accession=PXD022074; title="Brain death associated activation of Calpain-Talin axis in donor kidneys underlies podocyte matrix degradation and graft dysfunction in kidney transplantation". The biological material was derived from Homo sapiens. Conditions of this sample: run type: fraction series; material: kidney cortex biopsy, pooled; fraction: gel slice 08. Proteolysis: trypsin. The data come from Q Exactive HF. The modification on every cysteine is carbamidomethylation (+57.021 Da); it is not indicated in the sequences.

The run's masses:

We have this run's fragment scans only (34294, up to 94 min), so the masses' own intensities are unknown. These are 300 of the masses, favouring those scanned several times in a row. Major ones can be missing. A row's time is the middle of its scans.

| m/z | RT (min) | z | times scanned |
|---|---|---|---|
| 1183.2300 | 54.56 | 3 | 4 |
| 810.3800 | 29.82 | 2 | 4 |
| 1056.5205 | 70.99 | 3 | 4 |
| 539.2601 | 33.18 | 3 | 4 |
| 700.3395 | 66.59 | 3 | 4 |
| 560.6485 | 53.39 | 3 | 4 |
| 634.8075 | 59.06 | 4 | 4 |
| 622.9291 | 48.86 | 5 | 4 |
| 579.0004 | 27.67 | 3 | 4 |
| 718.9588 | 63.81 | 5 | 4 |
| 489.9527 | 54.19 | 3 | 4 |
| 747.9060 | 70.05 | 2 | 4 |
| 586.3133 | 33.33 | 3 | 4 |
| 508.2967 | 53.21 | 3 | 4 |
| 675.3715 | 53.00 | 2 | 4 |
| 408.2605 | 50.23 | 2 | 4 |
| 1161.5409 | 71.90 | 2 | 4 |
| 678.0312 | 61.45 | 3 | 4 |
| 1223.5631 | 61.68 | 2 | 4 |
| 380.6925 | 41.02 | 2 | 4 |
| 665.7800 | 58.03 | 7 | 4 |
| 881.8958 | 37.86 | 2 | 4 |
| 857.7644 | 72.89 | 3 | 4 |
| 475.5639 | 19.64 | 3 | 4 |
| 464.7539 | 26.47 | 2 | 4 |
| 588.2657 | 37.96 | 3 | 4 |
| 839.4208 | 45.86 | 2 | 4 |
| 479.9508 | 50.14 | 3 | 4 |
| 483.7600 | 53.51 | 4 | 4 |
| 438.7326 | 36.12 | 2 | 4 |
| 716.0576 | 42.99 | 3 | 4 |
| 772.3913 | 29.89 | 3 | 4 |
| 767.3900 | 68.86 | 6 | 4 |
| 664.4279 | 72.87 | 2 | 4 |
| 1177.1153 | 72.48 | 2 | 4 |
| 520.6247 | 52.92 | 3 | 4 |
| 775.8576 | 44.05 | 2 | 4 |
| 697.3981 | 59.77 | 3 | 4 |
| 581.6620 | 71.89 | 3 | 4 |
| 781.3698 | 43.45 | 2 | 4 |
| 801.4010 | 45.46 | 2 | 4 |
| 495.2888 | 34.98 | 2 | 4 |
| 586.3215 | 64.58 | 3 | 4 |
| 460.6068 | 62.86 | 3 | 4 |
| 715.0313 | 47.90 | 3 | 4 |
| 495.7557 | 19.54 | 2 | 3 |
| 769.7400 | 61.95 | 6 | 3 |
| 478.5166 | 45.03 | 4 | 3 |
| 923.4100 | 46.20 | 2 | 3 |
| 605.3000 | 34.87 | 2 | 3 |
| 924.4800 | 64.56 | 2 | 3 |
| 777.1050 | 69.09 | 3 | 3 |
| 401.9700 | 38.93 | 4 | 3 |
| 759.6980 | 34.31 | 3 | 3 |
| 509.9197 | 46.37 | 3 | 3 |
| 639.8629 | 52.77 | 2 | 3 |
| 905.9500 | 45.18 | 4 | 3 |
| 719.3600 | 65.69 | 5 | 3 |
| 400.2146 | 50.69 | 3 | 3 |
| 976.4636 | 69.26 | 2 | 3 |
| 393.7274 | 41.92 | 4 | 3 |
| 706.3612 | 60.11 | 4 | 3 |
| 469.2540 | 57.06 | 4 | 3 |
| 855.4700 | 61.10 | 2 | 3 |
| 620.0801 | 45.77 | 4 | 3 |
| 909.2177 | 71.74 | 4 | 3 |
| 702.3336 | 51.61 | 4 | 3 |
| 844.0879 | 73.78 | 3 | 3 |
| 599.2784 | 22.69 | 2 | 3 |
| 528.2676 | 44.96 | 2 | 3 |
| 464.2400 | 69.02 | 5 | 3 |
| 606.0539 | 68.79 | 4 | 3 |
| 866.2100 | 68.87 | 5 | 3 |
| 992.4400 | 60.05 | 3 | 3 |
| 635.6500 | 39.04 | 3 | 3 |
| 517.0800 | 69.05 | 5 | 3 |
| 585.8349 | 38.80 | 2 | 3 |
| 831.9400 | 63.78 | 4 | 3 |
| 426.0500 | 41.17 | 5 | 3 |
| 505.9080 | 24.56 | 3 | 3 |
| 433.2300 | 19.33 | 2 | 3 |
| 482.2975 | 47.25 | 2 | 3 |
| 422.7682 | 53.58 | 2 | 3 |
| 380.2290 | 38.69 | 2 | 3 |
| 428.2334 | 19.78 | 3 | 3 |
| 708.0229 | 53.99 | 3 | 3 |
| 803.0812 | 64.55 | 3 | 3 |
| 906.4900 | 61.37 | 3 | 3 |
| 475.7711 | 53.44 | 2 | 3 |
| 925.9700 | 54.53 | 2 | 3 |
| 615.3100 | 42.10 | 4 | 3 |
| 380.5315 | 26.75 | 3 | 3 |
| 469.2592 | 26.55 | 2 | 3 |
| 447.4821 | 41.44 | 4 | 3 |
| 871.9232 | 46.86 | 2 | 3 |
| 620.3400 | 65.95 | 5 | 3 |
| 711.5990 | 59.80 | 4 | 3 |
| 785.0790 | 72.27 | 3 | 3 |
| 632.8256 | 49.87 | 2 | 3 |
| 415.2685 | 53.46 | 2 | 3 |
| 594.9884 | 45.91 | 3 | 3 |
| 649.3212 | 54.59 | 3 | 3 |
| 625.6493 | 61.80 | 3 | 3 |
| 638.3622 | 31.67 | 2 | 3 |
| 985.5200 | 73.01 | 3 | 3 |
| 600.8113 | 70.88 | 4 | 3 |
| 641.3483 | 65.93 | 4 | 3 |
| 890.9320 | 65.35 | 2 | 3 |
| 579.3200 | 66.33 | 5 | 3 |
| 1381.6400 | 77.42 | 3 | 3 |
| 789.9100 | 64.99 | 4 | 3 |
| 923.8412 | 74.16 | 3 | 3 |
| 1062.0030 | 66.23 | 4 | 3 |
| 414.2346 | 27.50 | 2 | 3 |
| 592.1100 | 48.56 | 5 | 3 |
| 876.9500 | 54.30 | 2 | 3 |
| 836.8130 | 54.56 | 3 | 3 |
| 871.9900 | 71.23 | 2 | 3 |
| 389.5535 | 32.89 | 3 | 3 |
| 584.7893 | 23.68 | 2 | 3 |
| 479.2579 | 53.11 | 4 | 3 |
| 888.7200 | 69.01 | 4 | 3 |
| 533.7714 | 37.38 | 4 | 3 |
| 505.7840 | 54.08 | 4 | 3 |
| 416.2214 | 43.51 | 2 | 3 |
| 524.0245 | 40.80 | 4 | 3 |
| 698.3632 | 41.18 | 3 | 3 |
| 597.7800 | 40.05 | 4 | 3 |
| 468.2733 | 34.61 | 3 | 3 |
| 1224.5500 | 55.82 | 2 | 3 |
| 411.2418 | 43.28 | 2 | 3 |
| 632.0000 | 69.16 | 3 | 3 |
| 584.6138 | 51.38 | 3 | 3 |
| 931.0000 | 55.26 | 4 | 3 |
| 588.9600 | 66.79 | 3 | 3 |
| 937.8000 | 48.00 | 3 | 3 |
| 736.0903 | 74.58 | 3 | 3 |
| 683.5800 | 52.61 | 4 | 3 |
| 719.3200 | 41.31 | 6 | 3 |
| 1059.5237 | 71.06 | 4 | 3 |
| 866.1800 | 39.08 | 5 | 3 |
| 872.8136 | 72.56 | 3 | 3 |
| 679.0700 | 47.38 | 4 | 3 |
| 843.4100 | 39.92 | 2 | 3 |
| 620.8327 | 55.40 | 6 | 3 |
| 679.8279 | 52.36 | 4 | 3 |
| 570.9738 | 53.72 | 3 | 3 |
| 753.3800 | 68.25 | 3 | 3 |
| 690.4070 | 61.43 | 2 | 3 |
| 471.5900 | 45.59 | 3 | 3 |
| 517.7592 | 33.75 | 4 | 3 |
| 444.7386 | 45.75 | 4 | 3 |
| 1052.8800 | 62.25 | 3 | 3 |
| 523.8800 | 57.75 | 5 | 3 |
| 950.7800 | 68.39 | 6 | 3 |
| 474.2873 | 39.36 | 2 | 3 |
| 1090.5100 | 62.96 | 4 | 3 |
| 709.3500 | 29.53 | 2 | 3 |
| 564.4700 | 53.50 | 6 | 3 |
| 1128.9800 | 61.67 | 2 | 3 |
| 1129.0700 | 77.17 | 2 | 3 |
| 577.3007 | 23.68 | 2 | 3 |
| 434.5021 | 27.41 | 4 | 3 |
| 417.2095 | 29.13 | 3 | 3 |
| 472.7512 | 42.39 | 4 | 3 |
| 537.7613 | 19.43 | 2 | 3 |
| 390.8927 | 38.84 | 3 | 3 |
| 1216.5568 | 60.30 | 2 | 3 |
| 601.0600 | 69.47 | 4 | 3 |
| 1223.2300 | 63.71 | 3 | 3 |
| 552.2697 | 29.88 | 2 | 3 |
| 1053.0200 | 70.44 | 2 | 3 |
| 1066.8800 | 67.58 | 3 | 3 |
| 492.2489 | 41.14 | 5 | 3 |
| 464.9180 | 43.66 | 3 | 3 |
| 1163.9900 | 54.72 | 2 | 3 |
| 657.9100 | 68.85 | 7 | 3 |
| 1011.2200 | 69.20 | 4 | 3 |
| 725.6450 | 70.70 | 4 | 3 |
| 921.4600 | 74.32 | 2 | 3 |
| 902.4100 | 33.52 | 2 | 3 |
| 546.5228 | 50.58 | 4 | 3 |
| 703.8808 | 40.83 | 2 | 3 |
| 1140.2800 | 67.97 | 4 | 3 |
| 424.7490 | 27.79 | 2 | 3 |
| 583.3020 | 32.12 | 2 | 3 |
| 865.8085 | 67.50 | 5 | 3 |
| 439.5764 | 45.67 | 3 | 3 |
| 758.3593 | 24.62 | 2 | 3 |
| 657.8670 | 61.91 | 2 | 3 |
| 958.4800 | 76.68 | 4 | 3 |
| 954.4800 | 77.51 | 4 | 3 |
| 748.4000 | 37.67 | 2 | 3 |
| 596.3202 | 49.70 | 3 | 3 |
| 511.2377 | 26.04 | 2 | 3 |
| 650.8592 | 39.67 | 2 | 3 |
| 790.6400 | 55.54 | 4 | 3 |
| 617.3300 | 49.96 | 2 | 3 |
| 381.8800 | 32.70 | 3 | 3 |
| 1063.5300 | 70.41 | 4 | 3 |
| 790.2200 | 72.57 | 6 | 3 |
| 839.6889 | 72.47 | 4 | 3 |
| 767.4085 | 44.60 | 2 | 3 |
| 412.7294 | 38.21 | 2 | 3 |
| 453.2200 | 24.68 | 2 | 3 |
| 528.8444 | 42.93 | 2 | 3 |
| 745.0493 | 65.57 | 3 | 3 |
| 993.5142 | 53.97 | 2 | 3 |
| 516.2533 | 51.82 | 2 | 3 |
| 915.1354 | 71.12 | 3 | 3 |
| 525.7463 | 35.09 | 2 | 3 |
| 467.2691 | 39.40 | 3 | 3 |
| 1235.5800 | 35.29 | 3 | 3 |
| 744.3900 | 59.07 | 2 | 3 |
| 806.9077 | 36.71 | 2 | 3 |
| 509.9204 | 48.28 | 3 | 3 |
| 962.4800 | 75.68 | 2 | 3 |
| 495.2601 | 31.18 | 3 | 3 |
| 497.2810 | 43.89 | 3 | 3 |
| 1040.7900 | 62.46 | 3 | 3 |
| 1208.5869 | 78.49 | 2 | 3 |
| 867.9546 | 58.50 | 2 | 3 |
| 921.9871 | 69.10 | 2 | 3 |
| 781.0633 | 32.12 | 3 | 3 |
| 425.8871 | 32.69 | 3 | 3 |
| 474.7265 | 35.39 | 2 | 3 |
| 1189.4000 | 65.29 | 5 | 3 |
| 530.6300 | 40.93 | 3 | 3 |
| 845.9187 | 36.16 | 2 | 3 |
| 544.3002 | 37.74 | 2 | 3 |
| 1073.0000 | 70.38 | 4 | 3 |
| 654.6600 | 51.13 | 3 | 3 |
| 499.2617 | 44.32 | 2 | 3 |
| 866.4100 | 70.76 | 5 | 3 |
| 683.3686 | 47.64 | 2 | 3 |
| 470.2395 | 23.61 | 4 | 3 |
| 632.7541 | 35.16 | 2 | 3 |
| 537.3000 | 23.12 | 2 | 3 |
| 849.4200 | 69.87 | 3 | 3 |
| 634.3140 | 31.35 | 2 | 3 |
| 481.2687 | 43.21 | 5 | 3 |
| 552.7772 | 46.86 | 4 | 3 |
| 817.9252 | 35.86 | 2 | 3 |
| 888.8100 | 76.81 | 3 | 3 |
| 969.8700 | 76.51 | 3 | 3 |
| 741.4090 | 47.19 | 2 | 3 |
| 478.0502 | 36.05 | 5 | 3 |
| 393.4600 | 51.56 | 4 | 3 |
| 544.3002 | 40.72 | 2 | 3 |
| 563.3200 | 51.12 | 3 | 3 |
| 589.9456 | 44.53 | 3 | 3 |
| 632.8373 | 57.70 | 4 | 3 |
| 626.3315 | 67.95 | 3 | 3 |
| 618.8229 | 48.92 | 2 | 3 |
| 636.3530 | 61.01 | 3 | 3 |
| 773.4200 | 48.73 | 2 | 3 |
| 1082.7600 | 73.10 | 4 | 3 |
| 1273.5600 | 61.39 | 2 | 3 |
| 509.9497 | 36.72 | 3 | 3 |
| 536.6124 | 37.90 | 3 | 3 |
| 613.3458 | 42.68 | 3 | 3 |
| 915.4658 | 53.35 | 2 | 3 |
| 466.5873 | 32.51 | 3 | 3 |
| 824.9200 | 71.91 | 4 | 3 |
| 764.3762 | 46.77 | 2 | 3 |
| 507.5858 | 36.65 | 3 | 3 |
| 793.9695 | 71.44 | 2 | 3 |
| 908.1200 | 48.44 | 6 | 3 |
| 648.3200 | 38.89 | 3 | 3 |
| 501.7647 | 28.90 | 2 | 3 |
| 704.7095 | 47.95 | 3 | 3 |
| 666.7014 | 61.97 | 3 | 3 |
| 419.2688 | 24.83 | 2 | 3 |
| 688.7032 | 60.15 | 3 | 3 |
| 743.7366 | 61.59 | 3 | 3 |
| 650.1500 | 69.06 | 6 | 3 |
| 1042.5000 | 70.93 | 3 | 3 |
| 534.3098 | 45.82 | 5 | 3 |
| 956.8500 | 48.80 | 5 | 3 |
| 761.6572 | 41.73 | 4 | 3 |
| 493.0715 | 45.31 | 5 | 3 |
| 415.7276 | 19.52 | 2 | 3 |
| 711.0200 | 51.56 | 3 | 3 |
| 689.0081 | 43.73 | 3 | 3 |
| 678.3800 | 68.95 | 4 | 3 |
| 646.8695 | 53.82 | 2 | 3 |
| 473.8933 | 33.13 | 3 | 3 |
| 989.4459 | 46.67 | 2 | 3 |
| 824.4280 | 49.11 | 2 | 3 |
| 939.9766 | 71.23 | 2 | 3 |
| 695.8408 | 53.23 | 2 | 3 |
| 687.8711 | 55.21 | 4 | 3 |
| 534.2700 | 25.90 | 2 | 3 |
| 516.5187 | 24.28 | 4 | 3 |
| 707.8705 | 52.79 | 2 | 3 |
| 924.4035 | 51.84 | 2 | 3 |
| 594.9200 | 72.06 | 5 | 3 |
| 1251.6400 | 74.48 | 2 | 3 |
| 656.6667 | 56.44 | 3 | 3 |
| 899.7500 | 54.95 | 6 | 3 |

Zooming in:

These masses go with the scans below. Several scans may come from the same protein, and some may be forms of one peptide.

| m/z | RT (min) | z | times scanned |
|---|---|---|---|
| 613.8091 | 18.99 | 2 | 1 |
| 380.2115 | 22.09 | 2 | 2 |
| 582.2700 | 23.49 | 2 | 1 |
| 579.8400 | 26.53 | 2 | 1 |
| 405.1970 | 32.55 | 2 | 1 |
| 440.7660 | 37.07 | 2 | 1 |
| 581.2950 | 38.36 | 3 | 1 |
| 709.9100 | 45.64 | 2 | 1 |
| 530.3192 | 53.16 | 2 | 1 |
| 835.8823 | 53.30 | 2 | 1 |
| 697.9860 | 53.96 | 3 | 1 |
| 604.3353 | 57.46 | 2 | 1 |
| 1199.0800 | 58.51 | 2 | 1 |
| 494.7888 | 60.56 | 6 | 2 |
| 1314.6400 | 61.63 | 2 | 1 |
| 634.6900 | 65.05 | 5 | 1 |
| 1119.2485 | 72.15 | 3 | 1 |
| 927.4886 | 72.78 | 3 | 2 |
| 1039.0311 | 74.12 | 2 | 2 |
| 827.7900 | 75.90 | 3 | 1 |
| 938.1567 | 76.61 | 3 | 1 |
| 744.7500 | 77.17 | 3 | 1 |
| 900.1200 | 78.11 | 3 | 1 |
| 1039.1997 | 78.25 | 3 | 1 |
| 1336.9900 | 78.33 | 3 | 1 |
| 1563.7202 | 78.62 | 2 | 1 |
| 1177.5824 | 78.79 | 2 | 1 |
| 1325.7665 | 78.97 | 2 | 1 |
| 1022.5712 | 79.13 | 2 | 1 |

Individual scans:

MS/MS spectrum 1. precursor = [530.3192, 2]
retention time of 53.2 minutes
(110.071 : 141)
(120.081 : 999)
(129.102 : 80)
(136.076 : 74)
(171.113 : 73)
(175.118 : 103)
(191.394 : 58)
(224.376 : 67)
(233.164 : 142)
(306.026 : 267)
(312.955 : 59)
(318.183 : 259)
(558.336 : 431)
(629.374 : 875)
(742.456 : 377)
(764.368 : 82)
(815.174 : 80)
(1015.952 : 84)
Putative IDs: {"LGFIAGVINR": "99%"}
Source protein: V-type proton ATPase 116 kDa subunit a 4 (ATP6V0A4, Q9HBG4)
Fragment assignments: 120.081 imm F; 171.113 b2; 175.118 y1; 318.183 b3; 558.336 y5; 629.374 y6; 742.456 y7

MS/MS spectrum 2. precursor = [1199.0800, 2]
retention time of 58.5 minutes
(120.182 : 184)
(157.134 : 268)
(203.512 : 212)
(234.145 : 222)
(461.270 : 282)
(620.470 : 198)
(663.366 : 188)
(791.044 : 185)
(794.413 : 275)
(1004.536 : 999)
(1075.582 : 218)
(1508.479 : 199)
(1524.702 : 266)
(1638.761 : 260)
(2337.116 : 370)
Putative IDs: {"ALEQGMELSGSSMAPIMTTVQSK at M+1": "85%", "none of these": "15%"}
Source protein: V-type proton ATPase 116 kDa subunit a 4 (ATP6V0A4, Q9HBG4)
Fragment assignments: 157.134 a2; 234.145 y2; 461.270 y4; 663.366 y6; 794.413 y7; 1004.536 y9; 1075.582 y10

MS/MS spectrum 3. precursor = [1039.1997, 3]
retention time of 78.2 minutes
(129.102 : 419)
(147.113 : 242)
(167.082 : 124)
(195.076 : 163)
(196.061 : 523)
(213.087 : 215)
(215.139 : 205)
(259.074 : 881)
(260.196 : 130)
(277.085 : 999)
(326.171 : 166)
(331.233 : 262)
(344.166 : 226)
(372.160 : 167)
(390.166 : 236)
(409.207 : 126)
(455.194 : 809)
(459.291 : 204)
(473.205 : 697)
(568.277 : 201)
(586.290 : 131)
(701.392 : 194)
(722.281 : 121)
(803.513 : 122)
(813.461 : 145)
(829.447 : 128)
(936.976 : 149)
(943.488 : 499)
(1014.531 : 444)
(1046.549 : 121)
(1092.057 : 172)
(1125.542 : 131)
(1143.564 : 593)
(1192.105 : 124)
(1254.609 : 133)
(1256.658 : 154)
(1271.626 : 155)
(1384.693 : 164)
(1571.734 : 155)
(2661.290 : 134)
Putative IDs: {"EM[Oxidation]ITLETVLEKLEGELQEANQNQQALK": "99%"}
Source protein: V-type proton ATPase 116 kDa subunit a 4 (ATP6V0A4, Q9HBG4)
Fragment assignments: 129.102 y1-18; 147.113 y1; 213.087 b2-64; 215.139 IT internal; 259.074 b2-18; 260.196 y2; 277.085 b2; 326.171 b3-64; 331.233 y3; 372.160 b3-18; 390.166 b3; 459.291 y4; 473.205 b4-18; 586.290 b5-18; 701.392 y6; 829.447 y7; 943.488 y8; 1014.531 y9; 1046.549 b9; 1092.057 y19^2; 1125.542 y10-18; 1143.564 y10; 1192.105 y21^2; 1254.609 y11-17; 1256.658 y22^2; 1271.626 y11; 1384.693 y12

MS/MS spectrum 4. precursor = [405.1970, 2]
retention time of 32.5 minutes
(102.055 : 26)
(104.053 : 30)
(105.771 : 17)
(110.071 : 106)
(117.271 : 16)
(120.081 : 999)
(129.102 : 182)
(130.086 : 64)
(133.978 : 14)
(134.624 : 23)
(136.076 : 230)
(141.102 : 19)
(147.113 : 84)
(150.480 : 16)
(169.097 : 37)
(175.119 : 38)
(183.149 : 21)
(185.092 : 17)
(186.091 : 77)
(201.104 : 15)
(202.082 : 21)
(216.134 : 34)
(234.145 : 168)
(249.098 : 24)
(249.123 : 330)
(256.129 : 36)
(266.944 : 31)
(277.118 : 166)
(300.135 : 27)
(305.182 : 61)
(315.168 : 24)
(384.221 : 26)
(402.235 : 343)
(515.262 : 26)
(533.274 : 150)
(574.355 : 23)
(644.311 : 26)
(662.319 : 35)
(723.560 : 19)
Putative IDs: {"FEMPASK": "99%"}
Source protein: Microsomal triglyceride transfer protein large subunit (MTTP, P55157)
Fragment assignments: 102.055 imm E; 104.053 imm M; 120.081 imm F; 129.102 y1-18; 130.086 y1-17; 141.102 PA-28 internal; 147.113 y1; 169.097 PA internal; 216.134 y2-18; 234.145 y2; 249.123 a2; 256.129 PAS internal; 277.118 b2; 300.135 MPA internal; 305.182 y3; 384.221 y4-18; 402.235 y4; 515.262 y5-18; 533.274 y5; 644.311 y6-18; 662.319 y6

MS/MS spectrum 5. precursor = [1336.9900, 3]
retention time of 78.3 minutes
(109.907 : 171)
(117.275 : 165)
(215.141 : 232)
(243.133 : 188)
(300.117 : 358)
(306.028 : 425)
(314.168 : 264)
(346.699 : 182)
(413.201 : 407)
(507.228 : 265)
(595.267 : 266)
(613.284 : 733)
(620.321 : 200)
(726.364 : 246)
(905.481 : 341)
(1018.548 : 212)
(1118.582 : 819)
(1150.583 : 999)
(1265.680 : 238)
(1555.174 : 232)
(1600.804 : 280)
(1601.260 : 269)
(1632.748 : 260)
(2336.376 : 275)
Putative IDs: {"ESTLEAIGYICQDIDPEQLQDKSNEILTAIIQGM[Oxidation]R at M+1": "55%", "none of these": "45%"}
Source protein: Importin subunit beta-1 (KPNB1, Q14974), if the peptide is right
Fragment assignments: 215.141 TL internal; 243.133 LE internal; 300.117 b3-18; 314.168 LEA internal; 413.201 b4-18; 507.228 y4; 613.284 b6-18; 620.321 y5; 726.364 b7-18; 905.481 y8; 1150.583 y20^2

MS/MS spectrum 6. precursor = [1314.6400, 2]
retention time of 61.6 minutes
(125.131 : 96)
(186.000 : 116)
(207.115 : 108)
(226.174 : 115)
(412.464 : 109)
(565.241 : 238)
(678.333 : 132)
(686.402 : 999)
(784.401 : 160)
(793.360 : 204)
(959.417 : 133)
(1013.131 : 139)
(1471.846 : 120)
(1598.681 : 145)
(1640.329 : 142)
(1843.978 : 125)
Putative IDs: {"GLASLFQTQLSSGTTNEVDISGNCK at M+1": "55%", "none of these": "45%"}
Source protein: Microsomal triglyceride transfer protein large subunit (MTTP, P55157), if the peptide is right
Fragment assignments: 565.241 y5; 678.333 y6; 793.360 y7

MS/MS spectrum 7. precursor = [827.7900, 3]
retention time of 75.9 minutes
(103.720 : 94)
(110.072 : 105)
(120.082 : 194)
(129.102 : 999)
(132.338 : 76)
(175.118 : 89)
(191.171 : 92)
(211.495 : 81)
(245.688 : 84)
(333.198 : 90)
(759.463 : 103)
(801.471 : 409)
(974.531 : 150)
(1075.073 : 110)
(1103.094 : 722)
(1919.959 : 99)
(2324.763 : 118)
Putative IDs: {"FKGSIGSSDIRETVMIITGTLVR at M+1": "90%"}
Source protein: Microsomal triglyceride transfer protein large subunit (MTTP, P55157)
Fragment assignments: 120.082 imm F; 175.118 y1; 333.198 b3; 759.463 y7; 801.471 y14^2; 974.531 y18^2; 1103.094 y21^2

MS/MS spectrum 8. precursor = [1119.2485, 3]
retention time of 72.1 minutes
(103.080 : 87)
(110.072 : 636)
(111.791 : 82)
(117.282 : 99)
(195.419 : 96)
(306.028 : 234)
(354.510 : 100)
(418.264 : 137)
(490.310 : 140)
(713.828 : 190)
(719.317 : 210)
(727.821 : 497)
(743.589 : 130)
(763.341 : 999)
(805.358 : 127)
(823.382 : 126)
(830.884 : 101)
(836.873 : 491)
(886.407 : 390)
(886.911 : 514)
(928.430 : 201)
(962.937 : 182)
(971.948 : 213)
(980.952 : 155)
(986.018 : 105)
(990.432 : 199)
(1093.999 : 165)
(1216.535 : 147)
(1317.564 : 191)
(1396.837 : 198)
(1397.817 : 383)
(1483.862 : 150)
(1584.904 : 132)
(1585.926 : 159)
Putative IDs: {"NFTGRNDANPETHAFVTSPEIVTALAIAGTLK": "90%"}
Source protein: Aconitate hydratase, mitochondrial (ACO2, Q99798)
Fragment assignments: 110.072 imm H; 418.264 y4; 719.317 b13-17^2; 727.821 b13^2; 763.341 b14^2; 805.358 b7; 836.873 b15^2; 886.407 b16^2; 886.911 b16^2+i; 928.430 b17-17^2; 990.432 b9; 1216.535 b11; 1317.564 b12; 1396.837 y14; 1483.862 y15; 1584.904 y16

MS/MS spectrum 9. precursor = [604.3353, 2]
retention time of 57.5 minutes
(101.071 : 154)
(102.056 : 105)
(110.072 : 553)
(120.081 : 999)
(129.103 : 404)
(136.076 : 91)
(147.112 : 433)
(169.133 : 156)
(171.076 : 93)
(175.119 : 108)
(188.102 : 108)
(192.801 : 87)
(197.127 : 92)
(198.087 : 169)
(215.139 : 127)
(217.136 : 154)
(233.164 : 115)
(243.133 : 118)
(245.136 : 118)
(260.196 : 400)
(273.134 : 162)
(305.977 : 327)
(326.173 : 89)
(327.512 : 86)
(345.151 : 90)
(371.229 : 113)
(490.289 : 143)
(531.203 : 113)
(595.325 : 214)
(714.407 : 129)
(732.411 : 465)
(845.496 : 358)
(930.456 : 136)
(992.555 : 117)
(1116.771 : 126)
Putative IDs: {"QSFLELTELK": "99%"}
Source protein: V-type proton ATPase 116 kDa subunit a 4 (ATP6V0A4, Q9HBG4)
Fragment assignments: 101.071 a1; 102.056 imm E; 120.081 imm F; 129.103 y1-18; 147.112 y1; 188.102 a2; 197.127 LT-18 internal; 198.087 b2-18; 215.139 LT internal; 243.133 LE internal; 260.196 y2; 345.151 b3-18; 371.229 y3-18; 490.289 y4; 595.325 precursor-18^2; 714.407 y6-18; 732.411 y6; 845.496 y7; 930.456 b8-18; 992.555 y8

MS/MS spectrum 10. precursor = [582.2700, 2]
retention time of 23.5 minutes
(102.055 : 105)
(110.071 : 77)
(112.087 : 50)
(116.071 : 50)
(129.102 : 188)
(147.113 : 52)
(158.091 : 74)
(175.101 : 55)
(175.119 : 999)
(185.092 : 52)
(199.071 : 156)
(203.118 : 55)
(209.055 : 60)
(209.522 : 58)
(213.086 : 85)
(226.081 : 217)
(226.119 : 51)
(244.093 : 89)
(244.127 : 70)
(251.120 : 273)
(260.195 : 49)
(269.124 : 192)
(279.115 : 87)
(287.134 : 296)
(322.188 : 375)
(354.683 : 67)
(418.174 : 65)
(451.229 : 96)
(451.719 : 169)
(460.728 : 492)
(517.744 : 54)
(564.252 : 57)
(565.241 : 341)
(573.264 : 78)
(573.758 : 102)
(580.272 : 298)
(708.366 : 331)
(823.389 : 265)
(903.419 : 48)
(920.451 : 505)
Putative IDs: {"ENPDKEEFR": "99%"}
Source protein: Poly(A) polymerase alpha (PAPOLA, P51003)
Fragment assignments: 102.055 a1; 112.087 imm R-17; 158.091 y1-17; 175.119 y1; 185.092 PD-28 internal; 213.086 PD internal; 226.081 b2-18; 244.093 b2; 244.127 DK internal; 322.188 y2; 354.683 y5^2; 451.229 y3; 451.719 y7-18^2; 460.728 y7^2; 517.744 y8^2; 573.264 precursor-18^2; 573.758 precursor-17^2; 580.272 y4; 708.366 y5; 823.389 y6; 903.419 y7-17; 920.451 y7

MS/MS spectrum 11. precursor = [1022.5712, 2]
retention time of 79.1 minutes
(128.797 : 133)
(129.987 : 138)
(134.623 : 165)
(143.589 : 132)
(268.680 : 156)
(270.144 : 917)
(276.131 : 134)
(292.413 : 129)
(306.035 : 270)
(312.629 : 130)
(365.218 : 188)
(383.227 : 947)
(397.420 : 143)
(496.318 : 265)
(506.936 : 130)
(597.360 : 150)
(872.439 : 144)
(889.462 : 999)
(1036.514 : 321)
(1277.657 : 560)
Putative IDs: {"[Acetyl]-LNLLTGLLQFPPELMFR": "40%", "none of these": "60%"}
Source protein: 2-oxoadipate dehydrogenase complex component E1 (DHTKD1, Q96HY7), if the peptide is right
Fragment assignments: 270.144 b2; 276.131 QF internal; 365.218 b3-18; 383.227 b3; 496.318 b4; 597.360 b5; 872.439 y7-17; 889.462 y7; 1036.514 y8; 1277.657 y10

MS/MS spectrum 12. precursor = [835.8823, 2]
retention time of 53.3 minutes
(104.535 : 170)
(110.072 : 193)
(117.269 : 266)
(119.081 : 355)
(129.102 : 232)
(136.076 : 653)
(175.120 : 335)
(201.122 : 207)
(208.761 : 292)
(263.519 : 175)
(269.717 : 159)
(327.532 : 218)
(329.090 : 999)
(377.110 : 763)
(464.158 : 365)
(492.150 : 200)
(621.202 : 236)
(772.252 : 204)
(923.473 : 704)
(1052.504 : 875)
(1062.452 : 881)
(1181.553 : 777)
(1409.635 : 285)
Putative IDs: {"TCDLEEFQTCLVR": "90%"}
Source protein: Zinc phosphodiesterase ELAC protein 2 (ELAC2, Q9BQ52)
Fragment assignments: 175.120 y1; 377.110 b3; 923.473 y7; 1052.504 y8; 1181.553 y9

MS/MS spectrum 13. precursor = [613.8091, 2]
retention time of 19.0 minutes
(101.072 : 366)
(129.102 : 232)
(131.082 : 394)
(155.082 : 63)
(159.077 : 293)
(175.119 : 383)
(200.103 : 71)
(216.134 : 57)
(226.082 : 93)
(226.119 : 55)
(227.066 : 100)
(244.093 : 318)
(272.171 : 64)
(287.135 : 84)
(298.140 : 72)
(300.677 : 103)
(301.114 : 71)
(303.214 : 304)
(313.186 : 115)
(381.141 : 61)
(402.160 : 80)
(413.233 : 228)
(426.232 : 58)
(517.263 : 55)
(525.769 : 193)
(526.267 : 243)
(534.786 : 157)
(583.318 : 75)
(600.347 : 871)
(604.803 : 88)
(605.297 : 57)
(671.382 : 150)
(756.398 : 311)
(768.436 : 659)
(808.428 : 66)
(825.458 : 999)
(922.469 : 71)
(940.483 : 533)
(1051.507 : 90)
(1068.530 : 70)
Putative IDs: {"SAQDGPAPAEKR": "99%"}
Source protein: Zinc phosphodiesterase ELAC protein 2 (ELAC2, Q9BQ52)
Fragment assignments: 101.072 imm Q; 131.082 a2; 155.082 GP internal; 159.077 b2; 175.119 y1; 200.103 AQ internal; 226.119 GPA internal; 244.093 QD internal; 287.135 b3; 298.140 PAE internal; 301.114 QDG internal; 303.214 y2; 402.160 b4; 413.233 y8^2; 426.232 PAEK internal; 525.769 y10-18^2; 526.267 y10-17^2; 583.318 y5-17; 600.347 y5; 604.803 precursor-18^2; 605.297 precursor-17^2; 671.382 y6; 768.436 y7; 808.428 y8-17; 825.458 y8; 922.469 y9-18; 940.483 y9; 1051.507 y10-17

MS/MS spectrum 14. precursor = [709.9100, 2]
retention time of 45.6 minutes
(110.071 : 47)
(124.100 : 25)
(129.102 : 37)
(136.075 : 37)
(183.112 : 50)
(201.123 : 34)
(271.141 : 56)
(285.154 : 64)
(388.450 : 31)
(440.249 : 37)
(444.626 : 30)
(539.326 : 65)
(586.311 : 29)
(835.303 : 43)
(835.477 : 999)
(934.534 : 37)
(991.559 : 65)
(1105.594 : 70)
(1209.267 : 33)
Putative IDs: {"VTLNGVPAQPLGPR": "90%"}
Source protein: Intercellular adhesion molecule 1 (ICAM1, P05362)
Fragment assignments: 183.112 b2-18; 201.123 b2; 285.154 LNG internal; 539.326 y5; 835.477 y8; 934.534 y9; 991.559 y10; 1105.594 y11

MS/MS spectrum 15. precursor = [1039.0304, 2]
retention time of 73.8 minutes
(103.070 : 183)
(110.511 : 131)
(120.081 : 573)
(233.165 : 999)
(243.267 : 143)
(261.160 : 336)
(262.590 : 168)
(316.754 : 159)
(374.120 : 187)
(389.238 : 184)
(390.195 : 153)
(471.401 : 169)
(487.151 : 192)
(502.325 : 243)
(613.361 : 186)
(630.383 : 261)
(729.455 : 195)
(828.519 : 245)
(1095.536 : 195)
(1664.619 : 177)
Putative IDs: {"FLEDEMQNEIVVQLLEK": "90%"}
Source protein: V-type proton ATPase 116 kDa subunit a 4 (ATP6V0A4, Q9HBG4)
Fragment assignments: 120.081 imm F; 233.165 a2; 261.160 b2; 374.120 EDE internal; 389.238 y3; 390.195 b3; 502.325 y4; 613.361 y5-17; 630.383 y5; 729.455 y6; 828.519 y7

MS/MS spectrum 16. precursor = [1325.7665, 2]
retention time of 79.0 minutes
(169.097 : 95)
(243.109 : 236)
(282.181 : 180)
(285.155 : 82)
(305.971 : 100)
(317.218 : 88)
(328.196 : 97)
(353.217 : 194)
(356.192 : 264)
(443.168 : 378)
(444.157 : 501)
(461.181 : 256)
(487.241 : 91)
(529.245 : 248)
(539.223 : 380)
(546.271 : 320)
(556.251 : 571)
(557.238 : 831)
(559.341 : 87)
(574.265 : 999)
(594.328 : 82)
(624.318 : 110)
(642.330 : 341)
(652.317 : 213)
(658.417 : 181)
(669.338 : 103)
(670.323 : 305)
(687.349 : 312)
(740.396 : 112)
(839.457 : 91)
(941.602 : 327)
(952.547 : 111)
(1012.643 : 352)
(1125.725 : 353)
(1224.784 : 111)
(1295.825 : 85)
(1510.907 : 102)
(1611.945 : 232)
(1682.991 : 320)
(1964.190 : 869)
Putative IDs: {"SMAGNIIPAIATTNAVIAGLIVLEGLK": "99%"}
Source protein: SUMO-activating enzyme subunit 2 (UBA2, Q9UBT2)
Fragment assignments: 169.097 PA internal; 243.109 AGN internal; 282.181 IPA internal; 285.155 GNI internal; 317.218 y3; 353.217 PAIA internal; 356.192 AGNI internal; 443.168 b5-18; 444.157 b5-17; 461.181 b5; 546.271 a6; 556.251 b6-18; 557.238 b6-17; 559.341 y5; 574.265 b6; 658.417 y6; 669.338 b7-18; 670.323 b7-17; 687.349 b7; 941.602 y9; 1012.643 y10; 1125.725 y11; 1224.784 y12; 1295.825 y13; 1510.907 y15; 1611.945 y16; 1682.991 y17; 1964.190 y20

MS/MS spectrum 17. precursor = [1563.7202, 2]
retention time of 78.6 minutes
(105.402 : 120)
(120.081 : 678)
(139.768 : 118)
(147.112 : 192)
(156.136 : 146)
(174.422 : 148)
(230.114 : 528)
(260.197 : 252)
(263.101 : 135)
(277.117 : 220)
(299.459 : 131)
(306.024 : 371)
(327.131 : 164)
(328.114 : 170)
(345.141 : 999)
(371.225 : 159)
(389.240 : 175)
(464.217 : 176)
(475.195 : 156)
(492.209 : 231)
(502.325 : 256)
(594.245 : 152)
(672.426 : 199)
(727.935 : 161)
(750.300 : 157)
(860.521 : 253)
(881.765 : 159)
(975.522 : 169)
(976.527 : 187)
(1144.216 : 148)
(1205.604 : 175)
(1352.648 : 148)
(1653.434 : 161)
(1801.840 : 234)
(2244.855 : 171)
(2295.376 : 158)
Putative IDs: {"TQDFFETETNLADDFFTEDTSGLLELK": "90%"}
Source protein: V-type proton ATPase 116 kDa subunit a 4 (ATP6V0A4, Q9HBG4)
Fragment assignments: 120.081 imm F; 147.112 y1; 230.114 b2; 260.197 y2; 263.101 DF internal; 277.117 FE internal; 327.131 b3-18; 328.114 b3-17; 345.141 b3; 371.225 y3-18; 389.240 y3; 464.217 a4; 492.209 b4; 502.325 y4; 672.426 y6

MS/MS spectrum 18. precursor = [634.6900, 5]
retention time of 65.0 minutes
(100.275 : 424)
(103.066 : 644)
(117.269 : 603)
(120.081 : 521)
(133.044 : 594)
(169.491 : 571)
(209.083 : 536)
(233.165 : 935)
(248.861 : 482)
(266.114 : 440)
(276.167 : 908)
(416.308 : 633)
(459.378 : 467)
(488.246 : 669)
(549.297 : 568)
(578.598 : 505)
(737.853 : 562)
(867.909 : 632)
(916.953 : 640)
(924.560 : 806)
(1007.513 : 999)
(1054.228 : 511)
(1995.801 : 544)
Putative IDs: {"ANFDKESERHFIMQVVCEATQCPDTR at M+1": "40%", "ANFDKESERHFIMQ[Deamidated]VVCEATQCPDTR": "10%", "ANFDKESERHFIMQVVCEATQ[Deamidated]CPDTR": "5%", "none of these": "45%"}
Either deamidation, or the instrument picked a heavier isotope.
Source protein: Importin subunit beta-1 (KPNB1, Q14974), if the peptide is right
Fragment assignments (best match): 120.081 imm F; 133.044 imm C(cam); 276.167 y2; 488.246 y4; 578.598 b14^3; 737.853 b12^2; 916.953 b15^2

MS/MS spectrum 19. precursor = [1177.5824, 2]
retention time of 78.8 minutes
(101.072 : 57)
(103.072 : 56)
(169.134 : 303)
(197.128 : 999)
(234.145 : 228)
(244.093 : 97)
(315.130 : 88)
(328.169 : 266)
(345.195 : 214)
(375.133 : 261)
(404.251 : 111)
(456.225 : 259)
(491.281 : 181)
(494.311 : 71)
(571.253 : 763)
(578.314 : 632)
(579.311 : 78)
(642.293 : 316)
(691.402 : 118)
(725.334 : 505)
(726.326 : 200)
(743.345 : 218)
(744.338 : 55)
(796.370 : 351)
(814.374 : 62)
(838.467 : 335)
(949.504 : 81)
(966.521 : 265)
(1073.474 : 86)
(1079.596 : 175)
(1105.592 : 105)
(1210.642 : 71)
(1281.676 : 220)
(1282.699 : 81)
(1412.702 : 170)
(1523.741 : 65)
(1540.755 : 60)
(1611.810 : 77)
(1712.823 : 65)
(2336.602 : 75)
Putative IDs: {"[Delta:H(2)C(2)]-VAMQDATAQMAMLQFISSGLSK": "90%"}
Source protein: Aconitate hydratase, mitochondrial (ACO2, Q99798)
Fragment assignments: 101.072 imm Q; 169.134 a2; 197.128 b2; 234.145 y2; 244.093 QD internal; 315.130 QDA internal; 328.169 b3; 375.133 MQD internal; 404.251 y4; 456.225 b4; 491.281 y5; 571.253 b5; 578.314 y6; 642.293 b6; 691.402 y7; 725.334 b7-18; 743.345 b7; 796.370 b8-18; 814.374 b8; 838.467 y8; 949.504 y9-17; 966.521 y9; 1073.474 b10; 1079.596 y10; 1210.642 y11; 1281.676 y12; 1412.702 y13; 1523.741 y14-17; 1611.810 y15

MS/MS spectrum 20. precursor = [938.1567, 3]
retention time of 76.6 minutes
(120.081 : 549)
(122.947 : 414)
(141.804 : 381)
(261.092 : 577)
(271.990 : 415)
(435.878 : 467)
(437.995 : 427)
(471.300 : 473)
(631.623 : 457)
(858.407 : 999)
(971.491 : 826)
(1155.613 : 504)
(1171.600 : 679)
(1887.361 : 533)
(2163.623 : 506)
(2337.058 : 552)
Putative IDs: {"EMLESVNVRLEDLITVITQTESHR": "60%", "none of these": "40%"}
Source protein: V-type proton ATPase 116 kDa subunit a 4 (ATP6V0A4, Q9HBG4), if the peptide is right
Fragment assignments: 261.092 b2; 858.407 y7; 971.491 y8; 1155.613 y20^2; 1171.600 b10

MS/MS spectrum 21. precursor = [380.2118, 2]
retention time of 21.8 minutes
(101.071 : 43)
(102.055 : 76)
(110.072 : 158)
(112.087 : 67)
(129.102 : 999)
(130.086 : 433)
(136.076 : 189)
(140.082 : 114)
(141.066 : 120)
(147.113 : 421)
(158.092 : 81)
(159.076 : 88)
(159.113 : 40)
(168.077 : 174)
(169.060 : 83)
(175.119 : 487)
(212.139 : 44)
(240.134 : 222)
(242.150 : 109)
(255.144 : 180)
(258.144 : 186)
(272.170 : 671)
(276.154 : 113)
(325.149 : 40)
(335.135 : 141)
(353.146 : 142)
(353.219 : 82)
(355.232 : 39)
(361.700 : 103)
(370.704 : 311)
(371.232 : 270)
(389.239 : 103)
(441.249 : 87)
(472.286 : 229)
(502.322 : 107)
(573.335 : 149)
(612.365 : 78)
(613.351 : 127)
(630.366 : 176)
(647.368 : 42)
Putative IDs: no confident match

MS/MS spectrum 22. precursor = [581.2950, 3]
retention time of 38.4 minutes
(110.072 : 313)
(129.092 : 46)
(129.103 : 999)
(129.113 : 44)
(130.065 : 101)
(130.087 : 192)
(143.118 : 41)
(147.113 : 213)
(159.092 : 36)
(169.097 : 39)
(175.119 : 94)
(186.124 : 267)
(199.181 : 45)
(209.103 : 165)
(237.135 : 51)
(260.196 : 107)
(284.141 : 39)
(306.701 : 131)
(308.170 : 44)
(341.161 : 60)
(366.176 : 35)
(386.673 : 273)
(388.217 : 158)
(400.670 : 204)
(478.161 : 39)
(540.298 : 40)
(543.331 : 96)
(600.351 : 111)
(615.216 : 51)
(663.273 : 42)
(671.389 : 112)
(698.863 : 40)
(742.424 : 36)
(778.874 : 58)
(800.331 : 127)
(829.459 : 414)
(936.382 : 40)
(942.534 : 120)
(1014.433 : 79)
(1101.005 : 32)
Putative IDs: {"GKCTTDHISAAGPWLK": "99%"}
Source protein: Aconitate hydratase, mitochondrial (ACO2, Q99798)
Fragment assignments: 110.072 imm H; 129.103 y1-18; 130.087 y1-17; 147.113 y1; 159.092 imm W; 169.097 b2-17; 186.124 b2; 260.196 y2; 284.141 PW internal; 341.161 GPW internal; 366.176 DHI internal; 400.670 b7^2; 478.161 CTTD internal; 540.298 y10^2; 543.331 y4; 600.351 y5; 663.273 b6; 671.389 y6; 698.863 y13^2; 742.424 y7; 778.874 y14^2; 800.331 b7; 829.459 y8; 942.534 y9

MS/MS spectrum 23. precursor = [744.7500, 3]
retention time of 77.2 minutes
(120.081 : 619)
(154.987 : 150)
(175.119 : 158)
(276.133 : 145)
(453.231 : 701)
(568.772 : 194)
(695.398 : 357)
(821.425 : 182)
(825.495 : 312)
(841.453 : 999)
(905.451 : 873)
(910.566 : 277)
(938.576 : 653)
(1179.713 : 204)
Putative IDs: {"GRLNLLTGLLQFPPELM[Oxidation]FR at M+1": "80%", "GRLNLLTGLLQFP[Oxidation]PELMFR at M+1": "5%", "GRLNLLTGLLQFPP[Oxidation]ELMFR at M+1": "5%"}
Localization is not certain.
Source protein: 2-oxoadipate dehydrogenase complex component E1 (DHTKD1, Q96HY7)
Fragment assignments (best match): 120.081 imm F; 175.119 y1; 276.133 QF internal; 453.231 y7^2; 825.495 b8; 841.453 y7-64; 905.451 y7; 938.576 b9; 1179.713 b11

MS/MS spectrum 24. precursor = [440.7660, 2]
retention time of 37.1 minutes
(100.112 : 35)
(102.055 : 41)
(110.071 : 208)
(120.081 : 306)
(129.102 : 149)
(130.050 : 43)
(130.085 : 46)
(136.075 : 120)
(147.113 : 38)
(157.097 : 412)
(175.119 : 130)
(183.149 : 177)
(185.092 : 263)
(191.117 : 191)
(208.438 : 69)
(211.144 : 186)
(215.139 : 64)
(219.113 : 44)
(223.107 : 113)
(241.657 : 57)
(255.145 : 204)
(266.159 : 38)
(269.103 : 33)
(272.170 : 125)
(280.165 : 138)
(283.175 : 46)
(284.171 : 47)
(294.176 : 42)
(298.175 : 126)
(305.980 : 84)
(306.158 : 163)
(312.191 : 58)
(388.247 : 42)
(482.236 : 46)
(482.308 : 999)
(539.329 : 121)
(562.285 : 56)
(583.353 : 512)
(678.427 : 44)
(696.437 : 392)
Putative IDs: {"SPLTPLPR": "99%"}
Source protein: V-type proton ATPase 116 kDa subunit a 4 (ATP6V0A4, Q9HBG4)
Fragment assignments: 157.097 a2; 175.119 y1; 183.149 PL-28 internal; 185.092 b2; 211.144 PL internal; 215.139 LT internal; 241.657 y4^2; 255.145 y2-17; 272.170 y2; 280.165 b3-18; 283.175 y5-18^2; 298.175 b3; 312.191 PLT internal; 388.247 y7-18^2; 482.308 y4; 583.353 y5; 678.427 y6-18; 696.437 y6

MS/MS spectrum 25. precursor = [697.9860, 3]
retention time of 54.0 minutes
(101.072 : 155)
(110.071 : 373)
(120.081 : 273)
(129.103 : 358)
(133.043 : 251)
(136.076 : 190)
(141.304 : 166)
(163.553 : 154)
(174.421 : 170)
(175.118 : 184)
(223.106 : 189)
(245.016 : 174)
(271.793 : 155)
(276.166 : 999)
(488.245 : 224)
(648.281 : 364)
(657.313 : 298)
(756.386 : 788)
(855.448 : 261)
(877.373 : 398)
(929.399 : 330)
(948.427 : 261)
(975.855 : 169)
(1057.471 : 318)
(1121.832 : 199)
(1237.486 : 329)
Putative IDs: {"HFIMQVVCEATQCPDTR": "99%"}
Source protein: Importin subunit beta-1 (KPNB1, Q14974)
Fragment assignments: 101.072 imm Q; 110.071 imm H; 120.081 imm F; 133.043 imm C(cam); 175.118 y1; 276.166 y2; 488.245 y4; 648.281 y5; 657.313 b5; 756.386 b6; 855.448 b7; 877.373 y7; 948.427 y8; 1237.486 y10

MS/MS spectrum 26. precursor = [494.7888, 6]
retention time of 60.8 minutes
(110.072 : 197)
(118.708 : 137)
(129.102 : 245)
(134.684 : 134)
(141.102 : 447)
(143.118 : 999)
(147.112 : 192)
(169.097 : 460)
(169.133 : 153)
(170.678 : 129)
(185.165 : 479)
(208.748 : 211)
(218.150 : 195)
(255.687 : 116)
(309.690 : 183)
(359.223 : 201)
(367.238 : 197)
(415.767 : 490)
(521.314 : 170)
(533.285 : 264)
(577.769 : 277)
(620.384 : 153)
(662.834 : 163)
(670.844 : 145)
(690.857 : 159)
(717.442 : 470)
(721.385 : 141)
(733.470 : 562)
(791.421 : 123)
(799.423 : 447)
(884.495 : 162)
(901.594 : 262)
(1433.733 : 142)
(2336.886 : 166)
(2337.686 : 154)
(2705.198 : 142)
Putative IDs: {"LVGRPPLPVPAVGIGTVHLHQHEDILAK": "90%"}
Source protein: 2-oxoadipate dehydrogenase complex component E1 (DHTKD1, Q96HY7)
Fragment assignments: 110.072 imm H; 129.102 y1-18; 147.112 y1; 185.165 a2; 218.150 y2; 367.238 b7^2; 415.767 b8^2; 533.285 y14^3; 620.384 b6; 733.470 b7; 799.423 y14^2; 884.495 y16^2

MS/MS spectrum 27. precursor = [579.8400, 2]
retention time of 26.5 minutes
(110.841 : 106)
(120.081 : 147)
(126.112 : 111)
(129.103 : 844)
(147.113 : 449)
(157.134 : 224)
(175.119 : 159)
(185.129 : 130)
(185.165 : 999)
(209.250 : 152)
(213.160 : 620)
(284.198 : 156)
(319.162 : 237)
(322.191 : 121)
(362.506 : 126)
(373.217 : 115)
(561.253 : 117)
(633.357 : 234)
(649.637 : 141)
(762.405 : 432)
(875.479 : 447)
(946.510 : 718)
Putative IDs: {"VLAIETKQEK": "99%"}
Source protein: Gamma-tubulin complex component 2 (TUBGCP2, Q9BSJ2)
Fragment assignments: 129.103 y1-18; 147.113 y1; 157.134 LA-28 internal; 185.129 LA internal; 185.165 a2; 213.160 b2; 284.198 b3; 633.357 y5; 762.405 y6; 875.479 y7; 946.510 y8

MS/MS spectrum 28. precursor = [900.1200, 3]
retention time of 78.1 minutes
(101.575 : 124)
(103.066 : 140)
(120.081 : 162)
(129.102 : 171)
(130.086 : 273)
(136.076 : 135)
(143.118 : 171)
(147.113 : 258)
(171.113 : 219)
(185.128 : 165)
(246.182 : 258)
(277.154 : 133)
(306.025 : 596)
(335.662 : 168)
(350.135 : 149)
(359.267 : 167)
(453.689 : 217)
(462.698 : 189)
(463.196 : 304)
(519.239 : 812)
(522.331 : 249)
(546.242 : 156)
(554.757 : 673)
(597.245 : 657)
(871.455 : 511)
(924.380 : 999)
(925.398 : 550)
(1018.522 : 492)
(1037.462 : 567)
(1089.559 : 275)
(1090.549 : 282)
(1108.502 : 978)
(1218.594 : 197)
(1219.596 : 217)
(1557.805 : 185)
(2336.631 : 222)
Putative IDs: {"AMAHADPTELALSGLEAFSFDYIVK at M+2": "99%"}
Source protein: Gamma-tubulin complex component 2 (TUBGCP2, Q9BSJ2)
Fragment assignments: 120.081 imm F; 129.102 y1-18; 130.086 y1-17; 136.076 imm Y; 143.118 GL-28 internal; 147.113 y1; 171.113 GL internal; 185.128 LA internal; 246.182 y2; 277.154 YI internal; 350.135 SFD internal; 359.267 y3; 453.689 b9-18^2; 462.698 b9^2; 463.196 b9^2+i; 519.239 b10^2; 522.331 y4; 554.757 b11^2; 597.245 b6; 871.455 y7; 924.380 b9; 1018.522 y8; 1037.462 b10; 1089.559 y9; 1108.502 b11; 1218.594 y10; 1219.596 y10+i

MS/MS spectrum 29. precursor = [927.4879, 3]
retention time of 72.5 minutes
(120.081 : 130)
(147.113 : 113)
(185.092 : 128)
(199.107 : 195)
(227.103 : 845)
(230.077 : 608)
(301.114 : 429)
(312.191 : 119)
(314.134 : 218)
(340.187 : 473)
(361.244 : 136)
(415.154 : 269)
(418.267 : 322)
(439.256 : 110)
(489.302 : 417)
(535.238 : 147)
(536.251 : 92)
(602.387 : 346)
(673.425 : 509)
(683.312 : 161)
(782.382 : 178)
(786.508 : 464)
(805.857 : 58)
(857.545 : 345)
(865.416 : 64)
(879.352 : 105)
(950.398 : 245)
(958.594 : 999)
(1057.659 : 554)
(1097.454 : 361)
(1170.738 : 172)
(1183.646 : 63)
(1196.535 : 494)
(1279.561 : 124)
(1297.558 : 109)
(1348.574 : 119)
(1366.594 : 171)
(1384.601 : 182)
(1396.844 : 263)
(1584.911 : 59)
Against scan 8, the neutral mass is about 575.28 Da lighter. Shared peaks include scan 8's y4, y14 and y16. Moved by the same mass: scan 8's b7 to 230.077 (b2 here), b9 to 415.154 (b4 here).
Putative IDs: {"NDANPETHAFVTSPEIVTALAIAGTLK": "99%"}
Source protein: Aconitate hydratase, mitochondrial (ACO2, Q99798)
Fragment assignments: 120.081 imm F; 147.113 y1; 185.092 SP internal; 199.107 PE-28 internal; 227.103 PE internal; 230.077 b2; 301.114 b3; 314.134 SPE internal; 340.187 PEI internal; 361.244 y3; 415.154 b4; 418.267 y4; 439.256 PEIV internal; 489.302 y5; 602.387 y6; 673.425 y7; 683.312 PETHAF internal; 786.508 y8; 805.857 b15^2; 857.545 y9; 879.352 b8; 950.398 b9; 958.594 y10; 1057.659 y11; 1097.454 b10; 1170.738 y12; 1183.646 y23^2; 1196.535 b11; 1279.561 b12-18; 1366.594 b13-18; 1384.601 b13; 1396.844 y14; 1584.911 y16

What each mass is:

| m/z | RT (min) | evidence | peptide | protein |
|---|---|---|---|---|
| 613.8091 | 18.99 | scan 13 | SAQDGPAPAEKR | ELAC2 |
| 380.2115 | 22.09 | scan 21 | unknown | - |
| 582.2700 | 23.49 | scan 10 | ENPDKEEFR | PAPOLA |
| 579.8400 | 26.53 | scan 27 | VLAIETKQEK | TUBGCP2 |
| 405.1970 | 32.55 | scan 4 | FEMPASK | MTTP |
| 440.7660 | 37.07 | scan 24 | SPLTPLPR | ATP6V0A4 |
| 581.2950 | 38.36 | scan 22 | GKCTTDHISAAGPWLK | ACO2 |
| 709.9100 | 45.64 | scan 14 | VTLNGVPAQPLGPR | ICAM1 |
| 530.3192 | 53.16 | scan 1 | LGFIAGVINR | ATP6V0A4 |
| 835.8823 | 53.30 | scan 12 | TCDLEEFQTCLVR | ELAC2 |
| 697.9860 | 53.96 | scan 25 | HFIMQVVCEATQCPDTR | KPNB1 |
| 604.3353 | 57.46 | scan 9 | QSFLELTELK | ATP6V0A4 |
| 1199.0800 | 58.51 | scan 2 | ALEQGMELSGSSMAPIMTTVQSK at M+1 | ATP6V0A4 |
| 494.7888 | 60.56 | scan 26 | LVGRPPLPVPAVGIGTVHLHQHEDILAK | DHTKD1 |
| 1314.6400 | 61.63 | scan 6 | GLASLFQTQLSSGTTNEVDISGNCK at M+1 (uncertain) | MTTP, if the peptide is right |
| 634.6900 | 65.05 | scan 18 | ANFDKESERHFIMQVVCEATQCPDTR at M+1 (only a guess) | KPNB1, if the peptide is right |
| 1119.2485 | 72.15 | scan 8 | NFTGRNDANPETHAFVTSPEIVTALAIAGTLK | ACO2 |
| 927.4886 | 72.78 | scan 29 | NDANPETHAFVTSPEIVTALAIAGTLK | ACO2 |
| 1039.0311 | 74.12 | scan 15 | FLEDEMQNEIVVQLLEK | ATP6V0A4 |
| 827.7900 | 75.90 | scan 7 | FKGSIGSSDIRETVMIITGTLVR at M+1 | MTTP |
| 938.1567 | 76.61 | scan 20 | EMLESVNVRLEDLITVITQTESHR (uncertain) | ATP6V0A4, if the peptide is right |
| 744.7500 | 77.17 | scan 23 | GRLNLLTGLLQFPPELM[Oxidation]FR at M+1 (site uncertain) | DHTKD1 |
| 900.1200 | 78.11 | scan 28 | AMAHADPTELALSGLEAFSFDYIVK at M+2 | TUBGCP2 |
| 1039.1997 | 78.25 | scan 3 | EM[Oxidation]ITLETVLEKLEGELQEANQNQQALK | ATP6V0A4 |
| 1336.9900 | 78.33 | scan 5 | ESTLEAIGYICQDIDPEQLQDKSNEILTAIIQGM[Oxidation]R at M+1 (uncertain) | KPNB1, if the peptide is right |
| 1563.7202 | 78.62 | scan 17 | TQDFFETETNLADDFFTEDTSGLLELK | ATP6V0A4 |
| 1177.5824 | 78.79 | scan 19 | [Delta:H(2)C(2)]-VAMQDATAQMAMLQFISSGLSK | ACO2 |
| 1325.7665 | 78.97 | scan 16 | SMAGNIIPAIATTNAVIAGLIVLEGLK | UBA2 |
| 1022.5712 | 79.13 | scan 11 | [Acetyl]-LNLLTGLLQFPPELMFR (only a guess) | DHTKD1, if the peptide is right |

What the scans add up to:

- Scans 1, 2, 3, 9, 15, 17 and 24: 7 peptides of V-type proton ATPase 116 kDa subunit a 4 (ATP6V0A4, Q9HBG4). These scans cover residues 67-128, 134-160, 170-179 and 338-360 of its 840 residues. Scan 20 may belong here too.
- Scans 4 and 7: 2 peptides of Microsomal triglyceride transfer protein large subunit (MTTP, P55157). These scans cover residues 415-437 and 585-591 of its 894 residues. Scan 6 may belong here too.
- Scans 8, 19, 22 and 29: 4 peptides of Aconitate hydratase, mitochondrial (ACO2, Q99798). These scans cover residues 96-117, 475-506 and 590-605 of its 780 residues.
- Scans 12 and 13: 2 peptides of Zinc phosphodiesterase ELAC protein 2 (ELAC2, Q9BQ52). These scans cover residues 466-477 and 631-643 of its 826 residues.
- Scans 23 and 26: 2 peptides of 2-oxoadipate dehydrogenase complex component E1 (DHTKD1, Q96HY7). These scans cover residues 225-243 and 889-916 of its 919 residues. Scan 11 may belong here too.
- Scans 27 and 28: 2 peptides of Gamma-tubulin complex component 2 (TUBGCP2, Q9BSJ2). These scans cover residues 589-623 of its 902 residues.